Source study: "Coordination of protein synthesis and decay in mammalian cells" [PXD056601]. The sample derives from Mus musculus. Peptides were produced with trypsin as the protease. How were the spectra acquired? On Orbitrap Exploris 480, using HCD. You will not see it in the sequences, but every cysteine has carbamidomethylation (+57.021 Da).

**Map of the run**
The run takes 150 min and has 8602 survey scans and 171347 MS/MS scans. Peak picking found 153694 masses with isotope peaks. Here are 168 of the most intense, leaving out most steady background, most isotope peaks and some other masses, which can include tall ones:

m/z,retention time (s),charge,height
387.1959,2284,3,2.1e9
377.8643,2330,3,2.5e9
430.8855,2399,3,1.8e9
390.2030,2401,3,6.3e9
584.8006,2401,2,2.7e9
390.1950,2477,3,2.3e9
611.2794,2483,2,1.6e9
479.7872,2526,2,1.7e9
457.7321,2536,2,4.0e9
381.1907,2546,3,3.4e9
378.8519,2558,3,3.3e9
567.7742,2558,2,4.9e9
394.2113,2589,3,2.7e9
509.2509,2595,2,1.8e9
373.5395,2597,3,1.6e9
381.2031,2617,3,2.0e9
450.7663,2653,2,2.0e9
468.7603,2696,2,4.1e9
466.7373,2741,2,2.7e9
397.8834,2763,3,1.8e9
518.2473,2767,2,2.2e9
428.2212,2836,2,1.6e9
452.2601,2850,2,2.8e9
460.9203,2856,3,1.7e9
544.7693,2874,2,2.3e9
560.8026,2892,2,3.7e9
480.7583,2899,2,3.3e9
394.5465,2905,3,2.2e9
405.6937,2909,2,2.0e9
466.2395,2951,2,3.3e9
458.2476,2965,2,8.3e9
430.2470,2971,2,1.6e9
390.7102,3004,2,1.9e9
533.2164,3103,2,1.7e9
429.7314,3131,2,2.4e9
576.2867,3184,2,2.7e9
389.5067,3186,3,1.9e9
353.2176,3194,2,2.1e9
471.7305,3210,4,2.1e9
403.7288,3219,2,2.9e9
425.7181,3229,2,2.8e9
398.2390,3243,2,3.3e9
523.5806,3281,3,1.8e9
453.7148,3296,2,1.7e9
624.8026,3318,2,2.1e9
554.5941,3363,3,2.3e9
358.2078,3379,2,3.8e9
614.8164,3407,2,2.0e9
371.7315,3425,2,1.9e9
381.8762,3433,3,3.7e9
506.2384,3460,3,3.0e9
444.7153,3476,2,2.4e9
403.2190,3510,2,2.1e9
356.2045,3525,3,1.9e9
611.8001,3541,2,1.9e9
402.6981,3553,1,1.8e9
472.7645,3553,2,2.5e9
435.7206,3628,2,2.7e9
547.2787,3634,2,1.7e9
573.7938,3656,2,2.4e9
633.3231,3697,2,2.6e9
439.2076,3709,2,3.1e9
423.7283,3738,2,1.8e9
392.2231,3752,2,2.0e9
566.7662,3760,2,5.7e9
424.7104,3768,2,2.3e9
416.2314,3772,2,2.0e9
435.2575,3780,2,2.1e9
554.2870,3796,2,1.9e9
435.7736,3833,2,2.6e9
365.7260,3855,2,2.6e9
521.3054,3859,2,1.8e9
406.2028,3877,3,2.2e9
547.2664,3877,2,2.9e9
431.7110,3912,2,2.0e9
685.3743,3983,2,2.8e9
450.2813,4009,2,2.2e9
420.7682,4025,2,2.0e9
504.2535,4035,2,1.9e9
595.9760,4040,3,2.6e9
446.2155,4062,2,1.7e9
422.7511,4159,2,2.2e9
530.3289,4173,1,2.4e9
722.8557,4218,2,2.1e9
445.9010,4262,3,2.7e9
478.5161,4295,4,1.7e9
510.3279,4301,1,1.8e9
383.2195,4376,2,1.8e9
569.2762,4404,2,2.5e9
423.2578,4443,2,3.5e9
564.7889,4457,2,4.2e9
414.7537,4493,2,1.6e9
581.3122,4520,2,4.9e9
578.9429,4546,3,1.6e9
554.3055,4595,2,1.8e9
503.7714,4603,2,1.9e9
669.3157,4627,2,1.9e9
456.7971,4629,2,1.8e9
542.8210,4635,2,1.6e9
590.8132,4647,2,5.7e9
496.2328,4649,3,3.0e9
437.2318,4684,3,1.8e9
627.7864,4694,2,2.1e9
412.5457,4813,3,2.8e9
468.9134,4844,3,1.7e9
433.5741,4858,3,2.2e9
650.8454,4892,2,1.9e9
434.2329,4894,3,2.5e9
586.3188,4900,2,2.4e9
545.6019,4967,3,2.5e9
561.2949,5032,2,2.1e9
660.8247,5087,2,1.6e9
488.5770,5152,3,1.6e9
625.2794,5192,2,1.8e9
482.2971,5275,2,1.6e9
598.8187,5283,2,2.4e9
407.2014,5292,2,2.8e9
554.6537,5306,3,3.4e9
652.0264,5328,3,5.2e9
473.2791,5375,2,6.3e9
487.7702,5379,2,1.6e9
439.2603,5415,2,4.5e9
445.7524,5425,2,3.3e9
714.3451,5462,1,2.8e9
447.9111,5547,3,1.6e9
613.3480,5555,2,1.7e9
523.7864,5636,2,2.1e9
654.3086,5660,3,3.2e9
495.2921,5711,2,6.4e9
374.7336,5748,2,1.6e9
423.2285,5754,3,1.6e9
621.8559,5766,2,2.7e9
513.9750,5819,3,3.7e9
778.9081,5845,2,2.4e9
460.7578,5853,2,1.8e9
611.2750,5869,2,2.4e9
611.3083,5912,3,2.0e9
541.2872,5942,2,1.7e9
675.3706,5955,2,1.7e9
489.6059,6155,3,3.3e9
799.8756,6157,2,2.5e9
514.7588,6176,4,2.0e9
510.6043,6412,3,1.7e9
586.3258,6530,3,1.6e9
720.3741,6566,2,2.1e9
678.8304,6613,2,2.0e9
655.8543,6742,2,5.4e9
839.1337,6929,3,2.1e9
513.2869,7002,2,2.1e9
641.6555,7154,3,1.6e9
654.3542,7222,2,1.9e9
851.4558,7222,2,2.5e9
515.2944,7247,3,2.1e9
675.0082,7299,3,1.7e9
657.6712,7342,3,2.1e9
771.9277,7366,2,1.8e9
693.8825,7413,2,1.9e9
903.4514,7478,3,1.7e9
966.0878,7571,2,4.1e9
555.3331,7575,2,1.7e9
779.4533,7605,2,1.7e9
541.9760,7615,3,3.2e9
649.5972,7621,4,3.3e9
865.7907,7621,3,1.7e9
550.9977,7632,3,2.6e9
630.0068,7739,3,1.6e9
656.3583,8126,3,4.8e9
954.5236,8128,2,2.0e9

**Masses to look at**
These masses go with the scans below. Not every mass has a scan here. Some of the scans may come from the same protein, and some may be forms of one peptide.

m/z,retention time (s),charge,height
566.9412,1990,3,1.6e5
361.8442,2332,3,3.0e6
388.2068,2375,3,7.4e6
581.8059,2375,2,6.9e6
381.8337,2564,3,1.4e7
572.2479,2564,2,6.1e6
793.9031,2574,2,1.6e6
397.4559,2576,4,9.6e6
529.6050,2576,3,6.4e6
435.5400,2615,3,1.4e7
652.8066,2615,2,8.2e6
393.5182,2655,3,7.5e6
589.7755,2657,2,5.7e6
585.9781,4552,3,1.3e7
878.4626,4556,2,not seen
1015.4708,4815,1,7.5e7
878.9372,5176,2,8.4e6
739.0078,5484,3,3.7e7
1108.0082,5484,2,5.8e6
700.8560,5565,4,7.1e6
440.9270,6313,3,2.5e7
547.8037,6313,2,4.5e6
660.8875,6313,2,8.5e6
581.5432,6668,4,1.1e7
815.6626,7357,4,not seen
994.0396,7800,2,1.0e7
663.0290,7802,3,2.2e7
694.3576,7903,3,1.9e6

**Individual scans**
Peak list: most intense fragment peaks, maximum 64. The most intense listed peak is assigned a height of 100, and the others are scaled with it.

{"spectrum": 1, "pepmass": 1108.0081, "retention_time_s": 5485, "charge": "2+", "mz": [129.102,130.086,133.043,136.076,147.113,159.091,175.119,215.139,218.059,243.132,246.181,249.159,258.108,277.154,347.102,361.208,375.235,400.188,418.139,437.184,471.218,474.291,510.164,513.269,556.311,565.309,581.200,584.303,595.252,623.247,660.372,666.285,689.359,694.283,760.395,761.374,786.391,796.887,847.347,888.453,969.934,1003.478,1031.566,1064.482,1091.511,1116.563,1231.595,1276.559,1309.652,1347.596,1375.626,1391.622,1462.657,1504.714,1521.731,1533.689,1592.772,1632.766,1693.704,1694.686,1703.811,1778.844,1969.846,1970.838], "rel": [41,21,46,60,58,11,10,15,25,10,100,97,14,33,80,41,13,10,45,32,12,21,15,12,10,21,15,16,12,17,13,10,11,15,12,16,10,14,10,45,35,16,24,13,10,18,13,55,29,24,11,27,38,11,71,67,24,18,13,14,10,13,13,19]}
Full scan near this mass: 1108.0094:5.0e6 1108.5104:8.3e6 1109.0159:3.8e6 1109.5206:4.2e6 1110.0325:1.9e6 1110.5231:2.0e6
Fragment matches: y1 +K (147.113) | y2 +V (246.181) | y3 +D (361.208) | y4 +L (474.291) | y5 +W (660.372) | y8 +RSQ (1031.566) | y10 +YD (1309.652) | y12 +PD (1521.731) | y12++ (761.374) | y13 +A (1592.772) | y13++ (796.887) | y15 +GE (1778.844) | y16++ +C (969.934) | b2 +YI (277.154) | b3 +C (437.184) | b5 +GE (623.247) | b6 +A (694.283) | b16 (1969.846) | y1-H2O (129.102) | y1-NH3 (130.086) | y12-NH3 (1504.714) | y14-H2O (1703.811) | a2 (249.159) | a5 (595.252) | int CG (218.059) | int GEA (258.108) | int CGE (347.102) | int CGEA (418.139) | Imm-C(cam) (133.043) | Imm-Y (136.076) | Imm-W (159.091) | b16 isotope (1970.838)
Proposed peptide: YICGEAPDYDRSQWLDVK
Probability: 99%
Other candidates: nothing close
Protein: Glutathione S-transferase Mu 5 (Gstm5, P48774)

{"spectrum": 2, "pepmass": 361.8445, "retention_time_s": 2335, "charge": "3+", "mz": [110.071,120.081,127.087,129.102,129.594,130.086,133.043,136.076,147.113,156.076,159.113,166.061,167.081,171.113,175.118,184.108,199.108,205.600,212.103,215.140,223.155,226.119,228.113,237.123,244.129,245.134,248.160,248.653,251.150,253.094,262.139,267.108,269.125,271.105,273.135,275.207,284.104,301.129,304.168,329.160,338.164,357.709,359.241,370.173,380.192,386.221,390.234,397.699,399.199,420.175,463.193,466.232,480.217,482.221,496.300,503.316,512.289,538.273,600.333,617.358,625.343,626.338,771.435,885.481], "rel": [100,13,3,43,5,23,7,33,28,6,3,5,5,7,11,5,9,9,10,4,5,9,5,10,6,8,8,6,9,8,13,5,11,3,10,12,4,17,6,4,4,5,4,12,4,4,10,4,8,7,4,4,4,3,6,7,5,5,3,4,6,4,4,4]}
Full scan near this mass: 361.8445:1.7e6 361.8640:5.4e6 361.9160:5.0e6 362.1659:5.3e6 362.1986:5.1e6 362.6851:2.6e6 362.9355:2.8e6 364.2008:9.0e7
Fragment matches: y1 +K (147.113) | y2 +D (262.139) | y4 +GF (466.232) | b2 +HL (251.150) | b3 +E (380.192) | b6++ +HTG (338.164) | y1-H2O (129.102) | y1-NH3 (130.086) | y2-H2O (244.129) | b6-H2O++ (329.160) | a2 (223.155) | Imm-H (110.071) | Imm-F (120.081)
Proposed peptide: HLEHTGFDK
Probability: 99%
Other candidates: nothing close
Protein: Iron-responsive element-binding protein 2 (Ireb2, Q811J3)
Likely co-fragmented peptide: TPNGPNIDKK/3 at m/z 361.86, with b2 (199.108) | y2 (275.207) | b4 (370.173) | y3 (390.234) | y4 (503.316) | y5 (617.358) | y7 (771.435) | y8 (885.481)

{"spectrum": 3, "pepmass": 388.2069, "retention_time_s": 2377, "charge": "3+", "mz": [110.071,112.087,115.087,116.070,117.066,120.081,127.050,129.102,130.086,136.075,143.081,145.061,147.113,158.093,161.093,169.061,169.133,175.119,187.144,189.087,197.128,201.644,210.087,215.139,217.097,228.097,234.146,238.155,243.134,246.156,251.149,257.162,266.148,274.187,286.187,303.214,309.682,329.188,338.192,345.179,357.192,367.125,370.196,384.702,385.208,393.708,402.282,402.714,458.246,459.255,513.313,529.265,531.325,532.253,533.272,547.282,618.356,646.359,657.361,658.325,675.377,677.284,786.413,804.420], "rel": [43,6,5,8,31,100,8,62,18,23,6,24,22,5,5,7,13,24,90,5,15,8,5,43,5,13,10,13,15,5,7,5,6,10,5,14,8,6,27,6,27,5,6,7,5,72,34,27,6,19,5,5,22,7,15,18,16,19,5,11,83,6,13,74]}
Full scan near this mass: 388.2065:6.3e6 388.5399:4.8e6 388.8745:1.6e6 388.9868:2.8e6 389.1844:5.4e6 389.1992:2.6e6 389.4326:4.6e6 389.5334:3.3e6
Fragment matches: y1 +K (147.113) | y2 +R (303.214) | y3 +V (402.282) | y3++ (201.644) | y4 +E (531.325) | y5 +S (618.356) | y5++ (309.682) | y6 +G (675.377) | y6++ (338.192) | y7 +E (804.420) | y7++ (402.714) | y8++ +L (459.255) | b2 +GS (145.061) | y1-H2O (129.102) | y1-NH3 (130.086) | y2-NH3 (286.187) | y4-H2O (513.313) | y4-H2O++ (257.162) | y6-H2O (657.361) | y6-H2O++ (329.188) | y7-H2O (786.413) | y7-H2O++ (393.708) | b2-H2O (127.050) | b3-H2O (228.097) | a2 (117.066) | int ST-CO (161.093) | int TL-CO (187.144) | int ST (189.087) | int TL-H2O (197.128) | int TL (215.139) | int LE (243.134) | Imm-R-NH3 (112.087)
Proposed peptide: GSTLEGSEVRK
Probability: 99%
Other candidates: nothing close
Protein: Eukaryotic translation initiation factor 2D (Eif2d, Q61211)

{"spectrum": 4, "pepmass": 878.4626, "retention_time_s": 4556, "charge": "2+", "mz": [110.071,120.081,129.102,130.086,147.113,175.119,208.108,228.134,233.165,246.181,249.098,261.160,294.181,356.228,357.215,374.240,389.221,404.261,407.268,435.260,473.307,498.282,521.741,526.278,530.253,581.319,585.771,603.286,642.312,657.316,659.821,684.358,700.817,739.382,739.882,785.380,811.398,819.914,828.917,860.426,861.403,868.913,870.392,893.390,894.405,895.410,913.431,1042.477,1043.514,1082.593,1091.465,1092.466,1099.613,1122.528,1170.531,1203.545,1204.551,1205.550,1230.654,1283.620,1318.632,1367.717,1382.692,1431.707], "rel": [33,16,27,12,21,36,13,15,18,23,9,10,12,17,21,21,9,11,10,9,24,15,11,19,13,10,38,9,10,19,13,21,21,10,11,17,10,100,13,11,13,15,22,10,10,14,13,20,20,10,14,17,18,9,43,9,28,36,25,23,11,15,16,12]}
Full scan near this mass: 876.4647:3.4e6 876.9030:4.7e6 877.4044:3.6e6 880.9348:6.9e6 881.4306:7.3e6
Fragment matches: y1 +K (147.113) | y2 +V (246.181) | y3 +Q (374.240) | y4 +V (473.307) | y9 (1099.613) | y10 +M (1230.654) | y11 +H (1367.717) | y11++ (684.358) | b2 +FL (261.160) | b3 +Q (389.221) | b4 +H (526.278) | b5 +M (657.316) | b6 +Q (785.380) | b7 +Q (913.431) | b8 +E (1042.477) | b8++ (521.741) | b9 +Q (1170.531) | b9++ (585.771) | b10 +I (1283.620) | b10++ (642.312) | b11 +V (1382.692) | y1-H2O (129.102) | y1-NH3 (130.086) | y3-H2O (356.228) | y3-NH3 (357.215) | y9-NH3 (1082.593) | y12-H2O++ (739.382) | y12-NH3++ (739.882) | a2 (233.165) | a4 (498.282) | int VQ (228.134) | Imm-H (110.071) | Imm-F (120.081)
Proposed peptide: FLQHMQQEQIVQVK
Probability: 99%
Other candidates: nothing close
Protein: Eukaryotic translation initiation factor 2D (Eif2d, Q61211)

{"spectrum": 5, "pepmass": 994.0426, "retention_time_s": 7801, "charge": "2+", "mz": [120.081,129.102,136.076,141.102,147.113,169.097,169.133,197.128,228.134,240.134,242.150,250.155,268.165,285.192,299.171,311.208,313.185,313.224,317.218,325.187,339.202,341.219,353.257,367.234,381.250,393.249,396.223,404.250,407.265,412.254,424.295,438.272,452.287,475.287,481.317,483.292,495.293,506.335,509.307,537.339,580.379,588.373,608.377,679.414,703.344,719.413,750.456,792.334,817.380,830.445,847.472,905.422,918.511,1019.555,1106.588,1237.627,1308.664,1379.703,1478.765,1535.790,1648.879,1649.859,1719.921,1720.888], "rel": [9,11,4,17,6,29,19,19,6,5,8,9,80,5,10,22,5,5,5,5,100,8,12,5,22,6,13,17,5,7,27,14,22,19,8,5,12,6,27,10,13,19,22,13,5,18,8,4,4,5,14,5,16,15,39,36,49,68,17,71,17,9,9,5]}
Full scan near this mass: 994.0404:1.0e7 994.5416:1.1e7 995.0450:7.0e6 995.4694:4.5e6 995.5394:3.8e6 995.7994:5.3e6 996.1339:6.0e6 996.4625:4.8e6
Fragment matches: y1 +K (147.113) | y3 +GL (317.218) | y4 +S (404.250) | y5 +A (475.287) | y6 +L (588.373) | y7 +M (719.413) | y8 +Q (847.472) | y9 +A (918.511) | y10 +T (1019.555) | y11 +S (1106.588) | y12 +M (1237.627) | y13 +A (1308.664) | y14 +A (1379.703) | y15 +V (1478.765) | y16 +G (1535.790) | y17 +I (1648.879) | y18 +A (1719.921) | b2 +AP (169.097) | b3 +V (268.165) | b4 +A (339.202) | b5 +I (452.287) | b6 +G (509.307) | b7 +V (608.377) | b8 +A (679.414) | b9 +A (750.456) | y1-H2O (129.102) | y8-NH3 (830.445) | b3-H2O (250.155) | a2 (141.102) | a4 (311.208) | a5 (424.295) | a6 (481.317) | a7 (580.379) | int PV-CO (169.133) | int PV (197.128) | int GVA (228.134) | int AIG (242.150) | int GVAA (299.171) | int VAIG (341.219) | int PVAI (381.250) | int PVAIG (438.272) | int PVAIGV (537.339)
Proposed peptide: APVAIGVAAMSTAQMLASGLK
Probability: 99%
Other candidates: nothing close
Protein: Eukaryotic translation initiation factor 2D (Eif2d, Q61211)

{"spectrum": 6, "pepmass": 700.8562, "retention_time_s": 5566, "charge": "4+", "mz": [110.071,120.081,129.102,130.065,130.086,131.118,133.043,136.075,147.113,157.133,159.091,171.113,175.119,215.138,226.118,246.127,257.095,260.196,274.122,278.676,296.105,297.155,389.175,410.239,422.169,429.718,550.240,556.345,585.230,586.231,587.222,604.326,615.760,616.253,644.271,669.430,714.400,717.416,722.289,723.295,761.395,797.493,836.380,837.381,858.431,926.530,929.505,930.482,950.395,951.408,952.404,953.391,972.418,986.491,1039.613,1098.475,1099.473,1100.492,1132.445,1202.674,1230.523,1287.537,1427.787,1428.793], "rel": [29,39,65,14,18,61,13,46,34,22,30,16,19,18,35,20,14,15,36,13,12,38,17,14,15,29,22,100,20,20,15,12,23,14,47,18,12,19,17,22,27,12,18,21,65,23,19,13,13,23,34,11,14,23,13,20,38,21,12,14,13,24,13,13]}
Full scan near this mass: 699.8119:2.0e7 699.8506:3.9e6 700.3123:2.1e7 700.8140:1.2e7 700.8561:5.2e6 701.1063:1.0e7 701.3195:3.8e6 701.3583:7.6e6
Fragment matches: y1 +K (147.113) | y2 +L (260.196) | y5 +PAQ (556.345) | y5++ (278.676) | y6 +L (669.430) | y7 +Q (797.493) | y8 +E (926.530) | y9 +L (1039.613) | y10 +Y (1202.674) | y12 +PQ (1427.787) | y12++ (714.400) | b2 +LC (274.122) | b9 (1132.445) | y1-H2O (129.102) | y1-NH3 (130.086) | a2 (246.127) | int PAQ (297.155) | int QLPA (410.239) | Imm-H (110.071) | Imm-C(cam) (133.043) | Imm-Y (136.075) | y12 isotope (1428.793)
Proposed peptide: LCYNSNHENLKPQYLEQLPAQLK
Probability: 99%
Other candidates: nothing close
Protein: Glutathione S-transferase Mu 5 (Gstm5, P48774)

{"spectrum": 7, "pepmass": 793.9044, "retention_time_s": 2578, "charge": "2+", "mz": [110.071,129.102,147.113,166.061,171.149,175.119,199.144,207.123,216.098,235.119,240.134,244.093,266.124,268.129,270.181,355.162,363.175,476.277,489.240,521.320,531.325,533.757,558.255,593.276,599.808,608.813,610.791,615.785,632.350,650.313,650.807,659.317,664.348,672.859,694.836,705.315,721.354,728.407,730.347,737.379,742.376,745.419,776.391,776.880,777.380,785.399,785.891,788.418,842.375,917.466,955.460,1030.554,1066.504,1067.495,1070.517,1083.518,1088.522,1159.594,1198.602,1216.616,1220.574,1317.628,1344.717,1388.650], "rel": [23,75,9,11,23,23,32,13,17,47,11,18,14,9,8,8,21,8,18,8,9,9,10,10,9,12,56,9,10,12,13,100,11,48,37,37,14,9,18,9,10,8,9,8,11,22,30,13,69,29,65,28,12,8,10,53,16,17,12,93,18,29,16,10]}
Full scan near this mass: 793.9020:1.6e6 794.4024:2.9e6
Fragment matches: y1 +R (175.119) | y4 +ANE (489.240) | y6 +SE (705.315) | y7 +H (842.375) | y8 +L (955.460) | y9 +Q (1083.518) | y10 +H (1220.574) | y10++ (610.791) | y11 +P (1317.628) | y11++ (659.317) | y12++ +A (694.836) | b2 +VV (199.144) | b3 +A (270.181) | b6 +PHQ (632.350) | y11-H2O++ (650.313) | y11-NH3++ (650.807) | b7-NH3 (728.407) | a2 (171.149) | precursor-NH3++ (785.399) | int PH-CO (207.123) | int NE-CO (216.098) | int PH (235.119) | int NE (244.093) | int HQ (266.124) | int PHQ (363.175) | Imm-H (110.071)
Proposed peptide: VVAPHQLHSEANER
Probability: 99%
Other candidates: nothing close
Protein: Mitochondrial import inner membrane translocase subunit Tim29 (Timm29, Q8BGX2)

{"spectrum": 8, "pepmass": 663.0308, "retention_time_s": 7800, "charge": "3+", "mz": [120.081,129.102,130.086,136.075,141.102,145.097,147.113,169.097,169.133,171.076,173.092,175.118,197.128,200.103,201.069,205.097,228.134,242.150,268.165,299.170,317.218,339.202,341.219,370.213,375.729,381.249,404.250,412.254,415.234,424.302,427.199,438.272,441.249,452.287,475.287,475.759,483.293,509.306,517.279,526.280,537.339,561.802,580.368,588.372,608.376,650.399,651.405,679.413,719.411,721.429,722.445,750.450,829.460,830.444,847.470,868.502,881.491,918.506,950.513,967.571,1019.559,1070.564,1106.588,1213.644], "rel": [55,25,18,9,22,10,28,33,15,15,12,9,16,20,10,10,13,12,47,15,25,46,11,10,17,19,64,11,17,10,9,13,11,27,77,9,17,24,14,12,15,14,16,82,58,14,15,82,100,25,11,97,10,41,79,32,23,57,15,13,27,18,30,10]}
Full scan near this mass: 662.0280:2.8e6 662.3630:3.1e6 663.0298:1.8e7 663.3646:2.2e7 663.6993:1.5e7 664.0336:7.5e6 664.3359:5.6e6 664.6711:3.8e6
The same neutral mass as scan 5, at another charge and at about the same time. Shared peaks include scan 5's y4, y5, y6, y7, y8, y9, y10 and y11.
Fragment matches: y1 +K (147.113) | y3 +GL (317.218) | y4 +S (404.250) | y5 +A (475.287) | y6 +L (588.372) | y7 +M (719.411) | y8 +Q (847.470) | y9 +A (918.506) | y10 +T (1019.559) | y11 +S (1106.588) | b2 +AP (169.097) | b3 +V (268.165) | b4 +A (339.202) | b5 +I (452.287) | b6 +G (509.306) | b7 +V (608.376) | b8 +A (679.413) | b9 +A (750.450) | b10 +M (881.491) | y1-H2O (129.102) | y1-NH3 (130.086) | y8-H2O (829.460) | y8-NH3 (830.444) | y8-H2O++ (415.234) | b11-H2O (950.513) | a2 (141.102) | int TA-CO (145.097) | int PV-CO (169.133) | int TA (173.092) | int PV (197.128) | int AQ (200.103) | int GVA (228.134) | int AIG (242.150) | int GVAA (299.170) | int VAIG (341.219) | int PVAI (381.249) | int PVAIG (438.272) | int PVAIGV (537.339)
Proposed peptide: APVAIGVAAMSTAQMLASGLK
Probability: 98%
Other candidates: nothing close
Protein: Eukaryotic translation initiation factor 2D (Eif2d, Q61211)
Likely co-fragmented peptide: FGVEQDVDMVFASFIRK/3 at m/z 663.33, with b2 (205.097) | y5 (650.399) | y7 (868.502) | y8 (967.571) | y10 (1213.644)

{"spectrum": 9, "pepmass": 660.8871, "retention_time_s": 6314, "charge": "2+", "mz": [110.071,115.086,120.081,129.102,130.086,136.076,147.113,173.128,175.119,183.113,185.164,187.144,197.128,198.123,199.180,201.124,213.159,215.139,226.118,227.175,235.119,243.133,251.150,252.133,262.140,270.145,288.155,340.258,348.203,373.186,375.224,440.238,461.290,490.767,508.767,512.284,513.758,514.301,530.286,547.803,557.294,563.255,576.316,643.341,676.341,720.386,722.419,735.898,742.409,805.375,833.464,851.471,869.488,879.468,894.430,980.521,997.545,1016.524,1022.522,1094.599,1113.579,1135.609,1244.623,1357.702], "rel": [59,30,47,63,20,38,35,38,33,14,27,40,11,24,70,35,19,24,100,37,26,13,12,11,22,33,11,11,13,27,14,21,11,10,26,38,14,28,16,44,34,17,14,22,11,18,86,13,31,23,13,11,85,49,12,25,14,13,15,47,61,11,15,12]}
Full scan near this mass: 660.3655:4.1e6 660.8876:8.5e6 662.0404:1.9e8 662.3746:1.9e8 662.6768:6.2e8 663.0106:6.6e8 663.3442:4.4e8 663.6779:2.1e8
Fragment matches: y1 +K (147.113) | y2 +D (262.140) | y3 +L (375.224) | y4 +H (512.284) | y6 +PL (722.419) | y7 +F (869.488) | y8 +Q (997.545) | y9 +P (1094.599) | y9++ (547.803) | b2 +LL (227.175) | y1-H2O (129.102) | y1-NH3 (130.086) | y7-H2O (851.471) | y8-NH3 (980.521) | y8-NH3++ (490.767) | a2 (199.180) | int PLH (348.203) | int PQF (373.186) | int PLHL (461.290) | int PLHLD (576.316) | int PQFPLH (720.386) | Imm-H (110.071) | Imm-F (120.081)
Proposed peptide: LLPQFPLHLDK
Probability: 99%
Other candidates: nothing close
Protein: Carnosine N-methyltransferase (Carnmt1, Q80UY1)

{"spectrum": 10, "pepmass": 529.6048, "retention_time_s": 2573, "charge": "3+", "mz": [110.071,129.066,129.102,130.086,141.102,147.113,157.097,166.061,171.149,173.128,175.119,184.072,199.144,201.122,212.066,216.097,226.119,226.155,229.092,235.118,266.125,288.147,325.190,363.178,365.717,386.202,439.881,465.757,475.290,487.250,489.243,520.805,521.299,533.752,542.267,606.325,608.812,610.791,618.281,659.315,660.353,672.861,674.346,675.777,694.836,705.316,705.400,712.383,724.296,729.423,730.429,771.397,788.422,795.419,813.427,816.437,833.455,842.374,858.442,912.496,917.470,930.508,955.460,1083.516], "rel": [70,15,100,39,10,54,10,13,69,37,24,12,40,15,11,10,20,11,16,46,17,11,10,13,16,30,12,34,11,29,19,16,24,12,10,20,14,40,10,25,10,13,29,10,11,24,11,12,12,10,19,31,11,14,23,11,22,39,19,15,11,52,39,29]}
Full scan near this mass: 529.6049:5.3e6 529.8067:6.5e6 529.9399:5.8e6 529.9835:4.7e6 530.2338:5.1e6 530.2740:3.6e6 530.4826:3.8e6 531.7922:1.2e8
Same neutral mass as scan 7, at another charge and at about the same time. Shared peaks include that scan's y4, y6, y7, y8, y9, y10++, y11++ and y12++.
Fragment matches: y1 +R (175.119) | y4 +ANE (489.243) | y5 +E (618.281) | y6 +S (705.316) | y7 +H (842.374) | y8 +L (955.460) | y9 +Q (1083.516) | y9++ (542.267) | y10++ +H (610.791) | y11++ +P (659.315) | y11+++ (439.881) | y12++ +A (694.836) | b2 +VV (199.144) | y9-NH3++ (533.752) | a2 (171.149) | int PHQ (363.178) | Imm-H (110.071)
Proposed peptide: VVAPHQLHSEANER
Probability: 99%
Other candidates: nothing close
Protein: Mitochondrial import inner membrane translocase subunit Tim29 (Timm29, Q8BGX2)
Likely co-fragmented peptide: KPQVMAGTVK/2 at m/z 529.81, with y1 (147.113) | b2 (226.155) | y5 (475.290) | y6 (606.325) | y7 (705.400) | b7 (712.383) | b8 (813.427) | y8 (833.455) | b9 (912.496) | y9 (930.508)

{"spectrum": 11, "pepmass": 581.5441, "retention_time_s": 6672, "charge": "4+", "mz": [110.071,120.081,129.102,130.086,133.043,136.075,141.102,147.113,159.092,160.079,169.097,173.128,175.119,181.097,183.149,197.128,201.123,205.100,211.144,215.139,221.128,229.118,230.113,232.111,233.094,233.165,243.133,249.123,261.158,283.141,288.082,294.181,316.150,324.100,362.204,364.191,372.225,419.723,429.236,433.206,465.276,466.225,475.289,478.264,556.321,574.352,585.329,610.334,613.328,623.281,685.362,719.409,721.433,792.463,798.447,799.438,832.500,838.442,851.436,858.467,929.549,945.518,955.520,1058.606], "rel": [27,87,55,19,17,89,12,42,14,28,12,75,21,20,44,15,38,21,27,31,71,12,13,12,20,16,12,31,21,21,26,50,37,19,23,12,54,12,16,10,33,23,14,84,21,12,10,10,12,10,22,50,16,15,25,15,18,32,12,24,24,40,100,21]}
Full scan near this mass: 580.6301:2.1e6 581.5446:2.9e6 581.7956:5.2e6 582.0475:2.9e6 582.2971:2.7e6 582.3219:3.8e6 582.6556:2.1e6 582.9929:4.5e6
Fragment matches: y1 +K (147.113) | y5 (556.321) | y6 +E (685.362) | y7 +L (798.447) | y8 +F (945.518) | y9 +L (1058.606) | b2 +SL (201.123) | b3 +Y (364.191) | b5 +CV (623.281) | y1-H2O (129.102) | y1-NH3 (130.086) | a2 (173.128) | int PAN (283.141) | Imm-H (110.071) | Imm-F (120.081) | Imm-C(cam) (133.043) | Imm-Y (136.075)
Proposed peptide: SLYCVPANMTQLFLESGHKK
Probability: 90%
Other candidates: nothing close
Protein: Eukaryotic translation initiation factor 2D (Eif2d, Q61211)

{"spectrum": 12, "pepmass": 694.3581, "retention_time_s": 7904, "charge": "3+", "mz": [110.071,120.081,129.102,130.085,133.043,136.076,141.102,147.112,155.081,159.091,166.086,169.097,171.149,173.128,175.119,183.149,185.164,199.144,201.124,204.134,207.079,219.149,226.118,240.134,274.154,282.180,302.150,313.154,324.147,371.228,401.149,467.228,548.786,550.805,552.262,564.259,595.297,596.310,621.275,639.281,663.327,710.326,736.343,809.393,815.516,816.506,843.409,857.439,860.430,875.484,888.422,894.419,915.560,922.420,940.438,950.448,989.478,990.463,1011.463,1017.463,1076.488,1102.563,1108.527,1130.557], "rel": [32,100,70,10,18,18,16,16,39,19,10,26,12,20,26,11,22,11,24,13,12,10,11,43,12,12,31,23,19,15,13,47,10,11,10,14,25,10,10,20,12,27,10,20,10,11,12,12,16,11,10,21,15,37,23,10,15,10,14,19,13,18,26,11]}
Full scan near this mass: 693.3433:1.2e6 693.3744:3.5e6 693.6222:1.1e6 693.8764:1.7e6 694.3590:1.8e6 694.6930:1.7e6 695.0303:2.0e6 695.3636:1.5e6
Fragment matches: y1 +R (175.119) | y5 (595.297) | y6 +D (710.326) | y7 +V (809.393) | y8 +M (940.438) | y9 +A (1011.463) | y10 +P (1108.527) | b2 +VV (199.144) | y8-H2O (922.420) | b8-NH3 (843.409) | a2 (171.149) | int IPA (282.180) | int AMV (302.150) | Imm-F (120.081)
Proposed peptide: VVLQDFTGIPAMVDFAAMR
Probability: 90%
Other candidates: nothing close
Protein: Iron-responsive element-binding protein 2 (Ireb2, Q811J3)

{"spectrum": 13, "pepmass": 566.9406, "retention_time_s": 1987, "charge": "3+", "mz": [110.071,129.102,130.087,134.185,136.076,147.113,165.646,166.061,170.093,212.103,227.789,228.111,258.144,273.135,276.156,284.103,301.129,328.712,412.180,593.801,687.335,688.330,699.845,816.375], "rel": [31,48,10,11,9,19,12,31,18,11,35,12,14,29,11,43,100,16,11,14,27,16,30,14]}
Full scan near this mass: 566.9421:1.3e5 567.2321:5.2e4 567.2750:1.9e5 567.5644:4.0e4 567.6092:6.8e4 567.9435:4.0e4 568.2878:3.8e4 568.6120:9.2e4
Fragment matches: y1 +K (147.113) | y2 +E (276.156) | y6 (687.335) | y7 +E (816.375) | y10++ +KNK (593.801) | y12++ +PD (699.845) | b2 +YH (301.129) | y1-H2O (129.102) | y1-NH3 (130.087) | y2-H2O (258.144) | a2 (273.135) | int PN (212.103) | int EPNA (412.180) | Imm-H (110.071) | Imm-Y (136.076)
Proposed peptide: YHPDKNKEPNAEEK
Probability: 90%
Other candidates: nothing close
Protein: DnaJ homolog subfamily B member 5 (Dnajb5, O89114)

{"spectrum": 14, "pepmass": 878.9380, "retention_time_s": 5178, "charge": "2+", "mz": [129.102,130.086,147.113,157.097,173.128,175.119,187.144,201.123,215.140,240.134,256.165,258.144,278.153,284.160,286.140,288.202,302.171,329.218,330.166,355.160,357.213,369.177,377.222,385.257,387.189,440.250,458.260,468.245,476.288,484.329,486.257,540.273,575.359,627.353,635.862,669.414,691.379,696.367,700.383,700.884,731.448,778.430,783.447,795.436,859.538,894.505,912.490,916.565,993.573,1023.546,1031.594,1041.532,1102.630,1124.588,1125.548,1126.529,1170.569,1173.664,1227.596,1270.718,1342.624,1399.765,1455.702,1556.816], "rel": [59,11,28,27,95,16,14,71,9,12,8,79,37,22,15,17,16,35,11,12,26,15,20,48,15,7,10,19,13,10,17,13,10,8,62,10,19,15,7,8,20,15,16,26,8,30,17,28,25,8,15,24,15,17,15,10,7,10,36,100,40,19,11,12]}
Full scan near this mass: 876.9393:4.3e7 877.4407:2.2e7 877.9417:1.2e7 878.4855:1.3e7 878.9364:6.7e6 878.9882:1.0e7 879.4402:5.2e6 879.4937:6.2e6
Fragment matches: y1 +R (175.119) | y2 +L (288.202) | y3 +P (385.257) | y4 +V (484.329) | y7 +NGQ (783.447) | y8 +E (912.490) | y9 +E (1041.532) | y10 +E (1170.569) | y11 +G (1227.596) | y12 +D (1342.624) | y13 +L (1455.702) | b2 +SL (201.123) | b3 +T (302.171) | b3-H2O (284.160) | a2 (173.128) | int LDG (286.140) | int TLD (330.166) | int TLDG (387.189)
Proposed peptide: SLTLDGEEENGQVPLR
Probability: 99%
Other candidates: nothing close
Protein: Eukaryotic translation initiation factor 2D (Eif2d, Q61211)
Likely co-fragmented peptide: TVGVEPAADGKGVVVVMK/2 at m/z 878.49, with y1 (147.113) | b3 (258.144) | y2 (278.153) | b4 (357.213) | y3 (377.222) | y4 (476.288) | b5 (486.257) | y5 (575.359) | y7 (731.448) | y8 (859.538) | y9 (916.565) | y10 (1031.594) | y11 (1102.630) | y12 (1173.664) | y13 (1270.718) | y14 (1399.765)

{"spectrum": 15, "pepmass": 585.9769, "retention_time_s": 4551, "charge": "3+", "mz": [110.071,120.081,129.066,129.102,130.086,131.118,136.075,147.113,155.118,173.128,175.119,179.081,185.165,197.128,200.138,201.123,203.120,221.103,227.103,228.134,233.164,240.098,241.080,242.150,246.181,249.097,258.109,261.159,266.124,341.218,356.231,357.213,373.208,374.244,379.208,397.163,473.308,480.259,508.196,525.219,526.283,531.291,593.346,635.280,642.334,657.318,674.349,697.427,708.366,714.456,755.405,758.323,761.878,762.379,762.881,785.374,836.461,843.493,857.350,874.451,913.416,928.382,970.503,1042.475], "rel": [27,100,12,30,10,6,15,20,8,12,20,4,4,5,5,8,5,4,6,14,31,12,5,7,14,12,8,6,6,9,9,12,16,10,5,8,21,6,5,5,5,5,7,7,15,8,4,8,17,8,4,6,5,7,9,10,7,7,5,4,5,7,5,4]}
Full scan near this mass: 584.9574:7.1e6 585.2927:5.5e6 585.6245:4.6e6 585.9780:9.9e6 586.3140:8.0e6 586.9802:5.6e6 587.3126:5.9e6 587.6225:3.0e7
Same neutral mass as scan 4, in a different charge state and at about the same time. Recurring here: scan 4's b4, b5, b6, b8, y1, y2, y3 and y4.
Fragment matches: y1 +K (147.113) | y2 +V (246.181) | y3 +Q (374.244) | y4 +V (473.308) | y6 +QI (714.456) | y7 +E (843.493) | b2 +FL (261.159) | b4 +QH (526.283) | b5 +M (657.318) | b6 +Q (785.374) | b8 +QE (1042.475) | y1-H2O (129.102) | y1-NH3 (130.086) | y3-H2O (356.231) | y3-NH3 (357.213) | y6-NH3 (697.427) | a2 (233.164) | int VQ-CO (200.138) | int VQ (228.134) | int QE-H2O (240.098) | int LQ (242.150) | int QE (258.109) | int QH (266.124) | int QIV (341.218) | int LQH (379.208) | int QHM (397.163) | Imm-H (110.071) | Imm-F (120.081)
Proposed peptide: FLQHMQQEQIVQVK
Probability: 99%
Other candidates: nothing close
Protein: Eukaryotic translation initiation factor 2D (Eif2d, Q61211)

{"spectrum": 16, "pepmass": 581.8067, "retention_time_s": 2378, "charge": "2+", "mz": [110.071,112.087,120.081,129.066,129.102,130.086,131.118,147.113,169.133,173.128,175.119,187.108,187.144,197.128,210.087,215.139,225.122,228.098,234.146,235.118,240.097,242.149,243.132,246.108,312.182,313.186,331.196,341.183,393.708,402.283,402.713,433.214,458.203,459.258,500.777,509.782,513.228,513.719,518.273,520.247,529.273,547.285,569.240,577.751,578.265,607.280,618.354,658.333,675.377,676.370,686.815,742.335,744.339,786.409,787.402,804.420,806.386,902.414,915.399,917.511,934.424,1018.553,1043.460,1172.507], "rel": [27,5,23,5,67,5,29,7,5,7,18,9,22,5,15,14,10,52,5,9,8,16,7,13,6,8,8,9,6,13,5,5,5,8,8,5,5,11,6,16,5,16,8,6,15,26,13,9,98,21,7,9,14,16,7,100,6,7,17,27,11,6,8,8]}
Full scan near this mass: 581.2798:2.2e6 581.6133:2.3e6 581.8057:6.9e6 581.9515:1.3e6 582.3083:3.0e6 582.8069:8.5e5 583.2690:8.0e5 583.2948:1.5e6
Same neutral mass as scan 3, at another charge and at about the same time. Shared peaks include scan 3's y1, y3, y5, y6, y7, y7++ and y8++.
Fragment matches: y1 +K (147.113) | y3 +VR (402.283) | y5 +SE (618.354) | y6 +G (675.377) | y7 +E (804.420) | y7++ (402.713) | y8 +L (917.511) | y8++ (459.258) | y9 +T (1018.553) | y9++ (509.782) | b3 +GST (246.108) | y1-H2O (129.102) | y1-NH3 (130.086) | y7-H2O (786.409) | y7-NH3 (787.402) | y7-H2O++ (393.708) | y9-H2O++ (500.777) | b3-H2O (228.098) | b4-H2O (341.183) | int TL-CO (187.144) | int TL-H2O (197.128) | int TL (215.139) | int LE-H2O (225.122) | int LE (243.132) | Imm-R-NH3 (112.087)
Proposed peptide: GSTLEGSEVRK
Probability: 99%
Other candidates: nothing close
Protein: Eukaryotic translation initiation factor 2D (Eif2d, Q61211)

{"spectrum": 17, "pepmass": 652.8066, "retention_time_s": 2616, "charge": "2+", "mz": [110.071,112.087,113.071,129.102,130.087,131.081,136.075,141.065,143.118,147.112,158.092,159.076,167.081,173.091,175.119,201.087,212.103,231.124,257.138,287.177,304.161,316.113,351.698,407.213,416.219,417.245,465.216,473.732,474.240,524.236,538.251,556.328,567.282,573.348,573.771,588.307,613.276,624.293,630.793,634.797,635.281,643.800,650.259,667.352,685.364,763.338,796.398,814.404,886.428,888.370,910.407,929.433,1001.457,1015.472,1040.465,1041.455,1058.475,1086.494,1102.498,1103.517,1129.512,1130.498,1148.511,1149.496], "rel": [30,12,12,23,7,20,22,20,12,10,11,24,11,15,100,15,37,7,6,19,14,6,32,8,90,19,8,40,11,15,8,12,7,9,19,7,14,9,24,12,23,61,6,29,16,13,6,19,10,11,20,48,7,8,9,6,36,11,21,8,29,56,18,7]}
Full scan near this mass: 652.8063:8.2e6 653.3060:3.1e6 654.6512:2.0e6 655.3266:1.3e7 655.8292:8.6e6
Fragment matches: y1 +R (175.119) | y2 +E (304.161) | y3 +L (417.245) | y4 +R (573.348) | y5++ +E (351.698) | y6++ +E (416.219) | y7++ +D (473.732) | y8++ +E (538.251) | y9++ +A (573.771) | y10++ +T (624.293) | b2 +GT (159.076) | b8 (888.370) | b9 +L (1001.457) | b10 +E (1130.498) | y1-NH3 (158.092) | y5-NH3 (685.364) | y6-NH3 (814.404) | y6-H2O++ (407.213) | y7-NH3 (929.433) | y7-NH3++ (465.216) | y8-NH3 (1058.475) | y9-NH3 (1129.512) | b2-H2O (141.065) | b3-H2O (212.103) | a2 (131.081) | a10 (1102.498) | precursor-H2O++ (643.800) | int TA (173.091) | int AE (201.087) | int AED (316.113) | Imm-R-NH3 (112.087)
Proposed peptide: GTAEDEERLER
Probability: 99%
Other candidates: nothing close
Protein: Carnosine N-methyltransferase (Carnmt1, Q80UY1)

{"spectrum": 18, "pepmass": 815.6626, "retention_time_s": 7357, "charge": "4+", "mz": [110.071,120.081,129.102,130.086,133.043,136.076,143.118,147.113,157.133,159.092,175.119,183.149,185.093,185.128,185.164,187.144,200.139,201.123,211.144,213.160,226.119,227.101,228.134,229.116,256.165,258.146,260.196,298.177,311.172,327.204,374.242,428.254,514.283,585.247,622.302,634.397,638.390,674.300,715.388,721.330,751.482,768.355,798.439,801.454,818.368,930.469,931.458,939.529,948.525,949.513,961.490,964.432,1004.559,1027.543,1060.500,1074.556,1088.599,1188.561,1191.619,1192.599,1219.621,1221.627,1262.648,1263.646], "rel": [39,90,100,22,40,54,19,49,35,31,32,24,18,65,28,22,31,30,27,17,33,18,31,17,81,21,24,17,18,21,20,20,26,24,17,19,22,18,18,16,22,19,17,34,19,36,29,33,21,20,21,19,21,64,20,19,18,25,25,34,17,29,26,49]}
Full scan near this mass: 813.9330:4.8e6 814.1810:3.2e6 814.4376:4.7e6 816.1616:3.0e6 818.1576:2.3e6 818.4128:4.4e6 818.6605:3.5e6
Fragment matches: y1 +K (147.113) | y2 +I (260.196) | y7 (801.454) | y9 +PE (1027.543) | y9++ (514.283) | y11++ +CC (674.300) | b2 +KA (200.139) | b4 +DL (428.254) | b6 +PL (638.390) | b7 +L (751.482) | y1-H2O (129.102) | y1-NH3 (130.086) | int LGS (258.146) | Imm-H (110.071) | Imm-F (120.081) | Imm-C(cam) (133.043)
Proposed peptide: KADLPLLTSTLLGSHMFSCCPEGQQLDIK
Probability: 90%
Other candidates: nothing close
Protein: Eukaryotic translation initiation factor 2D (Eif2d, Q61211)

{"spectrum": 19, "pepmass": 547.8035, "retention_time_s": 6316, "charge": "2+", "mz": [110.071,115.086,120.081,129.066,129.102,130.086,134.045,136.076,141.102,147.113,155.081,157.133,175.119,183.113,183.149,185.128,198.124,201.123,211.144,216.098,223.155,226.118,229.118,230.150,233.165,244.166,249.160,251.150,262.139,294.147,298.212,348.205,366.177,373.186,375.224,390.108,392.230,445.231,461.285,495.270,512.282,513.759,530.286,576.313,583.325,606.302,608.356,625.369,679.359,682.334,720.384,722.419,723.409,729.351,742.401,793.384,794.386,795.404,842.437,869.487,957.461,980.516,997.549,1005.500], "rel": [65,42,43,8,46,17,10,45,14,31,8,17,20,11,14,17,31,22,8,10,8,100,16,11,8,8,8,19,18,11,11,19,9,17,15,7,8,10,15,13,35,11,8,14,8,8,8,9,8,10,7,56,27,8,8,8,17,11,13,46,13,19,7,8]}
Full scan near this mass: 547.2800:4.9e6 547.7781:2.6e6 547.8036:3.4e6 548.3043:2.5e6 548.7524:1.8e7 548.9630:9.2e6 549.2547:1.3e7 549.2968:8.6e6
Compared with scan 9, this peptide measures about 226.17 Da lighter. The two peak together, so the shorter may have broken off the longer in the ion source. Recurring here: that scan's y1, y2, y3, y4, y6, y7 and y8.
Fragment matches: y1 +K (147.113) | y2 +D (262.139) | y3 +L (375.224) | y4 +H (512.282) | y5 +L (625.369) | y6 +P (722.419) | y7 +F (869.487) | y8 +Q (997.549) | b2 +PQ (226.118) | b3 +F (373.186) | b5 +PL (583.325) | b6 +H (720.384) | y1-H2O (129.102) | y1-NH3 (130.086) | y8-NH3 (980.516) | a2 (198.124) | int PL-CO (183.149) | int LD-CO (201.123) | int PL (211.144) | int LH-CO (223.155) | int LD (229.118) | int LH (251.150) | int PLH (348.205) | int HLD (366.177) | int PLHL (461.285) | int FPLH (495.270) | int PLHLD (576.313) | Imm-H (110.071) | Imm-F (120.081)
Proposed peptide: PQFPLHLDK
Probability: 99%
Other candidates: nothing close
Protein: Carnosine N-methyltransferase (Carnmt1, Q80UY1)

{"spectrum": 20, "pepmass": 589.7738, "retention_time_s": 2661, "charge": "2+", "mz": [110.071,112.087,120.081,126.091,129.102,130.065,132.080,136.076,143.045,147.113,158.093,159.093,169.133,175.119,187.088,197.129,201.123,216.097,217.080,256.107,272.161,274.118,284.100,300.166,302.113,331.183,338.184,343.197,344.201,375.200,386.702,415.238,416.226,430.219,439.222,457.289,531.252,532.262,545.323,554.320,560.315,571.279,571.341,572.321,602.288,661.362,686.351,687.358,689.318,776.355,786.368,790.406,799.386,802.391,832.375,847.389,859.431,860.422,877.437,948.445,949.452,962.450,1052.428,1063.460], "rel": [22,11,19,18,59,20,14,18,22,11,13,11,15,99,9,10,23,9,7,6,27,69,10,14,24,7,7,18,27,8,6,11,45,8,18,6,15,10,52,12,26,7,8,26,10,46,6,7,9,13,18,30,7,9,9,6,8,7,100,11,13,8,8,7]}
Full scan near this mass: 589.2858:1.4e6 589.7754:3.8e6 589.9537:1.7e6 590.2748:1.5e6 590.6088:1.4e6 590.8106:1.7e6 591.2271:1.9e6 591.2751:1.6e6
Fragment matches: y1 +R (175.119) | y3 +AE (375.200) | y5 +GK (560.315) | y6 +T (661.362) | y6++ (331.183) | y7 +E (790.406) | y8 +S (877.437) | y8++ (439.222) | y9++ +W (532.262) | b2 +DW (302.113) | y1-NH3 (158.093) | y7-H2O++ (386.702) | y8-H2O (859.431) | y8-H2O++ (430.219) | b2-H2O (284.100) | a2 (274.118) | int SE (217.080) | Imm-R-NH3 (112.087) | Imm-W (159.093)
Proposed peptide: DWSETGKAER
Probability: 99%
Other candidates: nothing close
Protein: Carnosine N-methyltransferase (Carnmt1, Q80UY1)

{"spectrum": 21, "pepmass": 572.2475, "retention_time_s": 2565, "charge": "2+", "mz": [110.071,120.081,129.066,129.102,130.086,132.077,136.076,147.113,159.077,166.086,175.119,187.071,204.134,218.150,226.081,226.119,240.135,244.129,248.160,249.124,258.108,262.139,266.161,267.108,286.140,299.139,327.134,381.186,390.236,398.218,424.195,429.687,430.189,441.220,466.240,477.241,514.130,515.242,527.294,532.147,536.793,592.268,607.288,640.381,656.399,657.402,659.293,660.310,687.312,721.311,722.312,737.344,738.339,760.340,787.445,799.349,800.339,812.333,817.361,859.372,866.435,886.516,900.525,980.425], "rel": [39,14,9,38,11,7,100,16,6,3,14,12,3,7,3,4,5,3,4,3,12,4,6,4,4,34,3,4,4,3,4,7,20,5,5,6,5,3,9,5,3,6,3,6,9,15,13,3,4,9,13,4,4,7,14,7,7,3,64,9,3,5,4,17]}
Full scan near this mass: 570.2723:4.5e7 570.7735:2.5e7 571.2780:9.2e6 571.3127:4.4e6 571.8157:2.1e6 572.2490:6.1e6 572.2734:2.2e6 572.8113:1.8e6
Fragment matches: y1 +R (175.119) | y3 +HE (441.220) | y5 +SM (659.293) | y6 +T (760.340) | y7 +G (817.361) | y8 +Y (980.425) | b2 +YY (327.134) | y3-NH3 (424.195) | y7-H2O (799.349) | y7-NH3 (800.339) | a2 (299.139) | int GT (159.077) | int HE (267.108) | Imm-H (110.071) | Imm-Y (136.076)
Proposed peptide: YYGTSMHER
Probability: 99%
Other candidates: nothing close
Protein: Carnosine N-methyltransferase (Carnmt1, Q80UY1)

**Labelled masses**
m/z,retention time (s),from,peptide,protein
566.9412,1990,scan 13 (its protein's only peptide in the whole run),YHPDKNKEPNAEEK,Dnajb5 (rests on one peptide)
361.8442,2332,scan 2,HLEHTGFDK,Ireb2
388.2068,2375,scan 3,GSTLEGSEVRK,Eif2d
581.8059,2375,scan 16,GSTLEGSEVRK,Eif2d
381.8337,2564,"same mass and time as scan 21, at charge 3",YYGTSMHER,Carnmt1
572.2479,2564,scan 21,YYGTSMHER,Carnmt1
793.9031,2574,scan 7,VVAPHQLHSEANER,Timm29
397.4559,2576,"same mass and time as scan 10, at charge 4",VVAPHQLHSEANER,Timm29
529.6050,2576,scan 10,VVAPHQLHSEANER,Timm29
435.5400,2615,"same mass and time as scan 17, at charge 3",GTAEDEERLER,Carnmt1
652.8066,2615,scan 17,GTAEDEERLER,Carnmt1
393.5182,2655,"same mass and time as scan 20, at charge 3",DWSETGKAER,Carnmt1
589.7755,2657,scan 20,DWSETGKAER,Carnmt1
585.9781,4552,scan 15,FLQHMQQEQIVQVK,Eif2d
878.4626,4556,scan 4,FLQHMQQEQIVQVK,Eif2d
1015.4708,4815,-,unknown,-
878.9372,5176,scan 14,SLTLDGEEENGQVPLR,Eif2d
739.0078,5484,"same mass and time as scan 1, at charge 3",YICGEAPDYDRSQWLDVK,Gstm5
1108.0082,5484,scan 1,YICGEAPDYDRSQWLDVK,Gstm5
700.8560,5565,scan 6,LCYNSNHENLKPQYLEQLPAQLK,Gstm5
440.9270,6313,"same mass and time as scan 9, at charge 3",LLPQFPLHLDK,Carnmt1
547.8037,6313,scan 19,PQFPLHLDK,Carnmt1
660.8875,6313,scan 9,LLPQFPLHLDK,Carnmt1
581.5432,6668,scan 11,SLYCVPANMTQLFLESGHKK,Eif2d
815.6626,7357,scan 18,KADLPLLTSTLLGSHMFSCCPEGQQLDIK,Eif2d
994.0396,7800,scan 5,APVAIGVAAMSTAQMLASGLK,Eif2d
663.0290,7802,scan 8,APVAIGVAAMSTAQMLASGLK,Eif2d
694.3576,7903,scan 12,VVLQDFTGIPAMVDFAAMR,Ireb2

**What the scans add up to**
- Scans 1 and 6: 2 peptides of Glutathione S-transferase Mu 5 (Gstm5, P48774). These scans cover residues 36-53 and 117-139 of its 224 residues.
- Scans 2 and 12: 2 peptides of Iron-responsive element-binding protein 2 (Ireb2, Q811J3). These scans cover residues 86-104 and 395-403 of its 963 residues.
- Scans 3, 4, 5, 8, 11, 14, 15, 16 and 18: 6 peptides of Eukaryotic translation initiation factor 2D (Eif2d, Q61211). These scans cover residues 142-162, 211-226, 269-297, 307-320 and 370-400 of its 570 residues.
- Scans 9, 17, 19, 20 and 21: 5 peptides of Carnosine N-methyltransferase (Carnmt1, Q80UY1). These scans cover residues 44-54, 66-74, 92-102 and 159-168 of its 400 residues.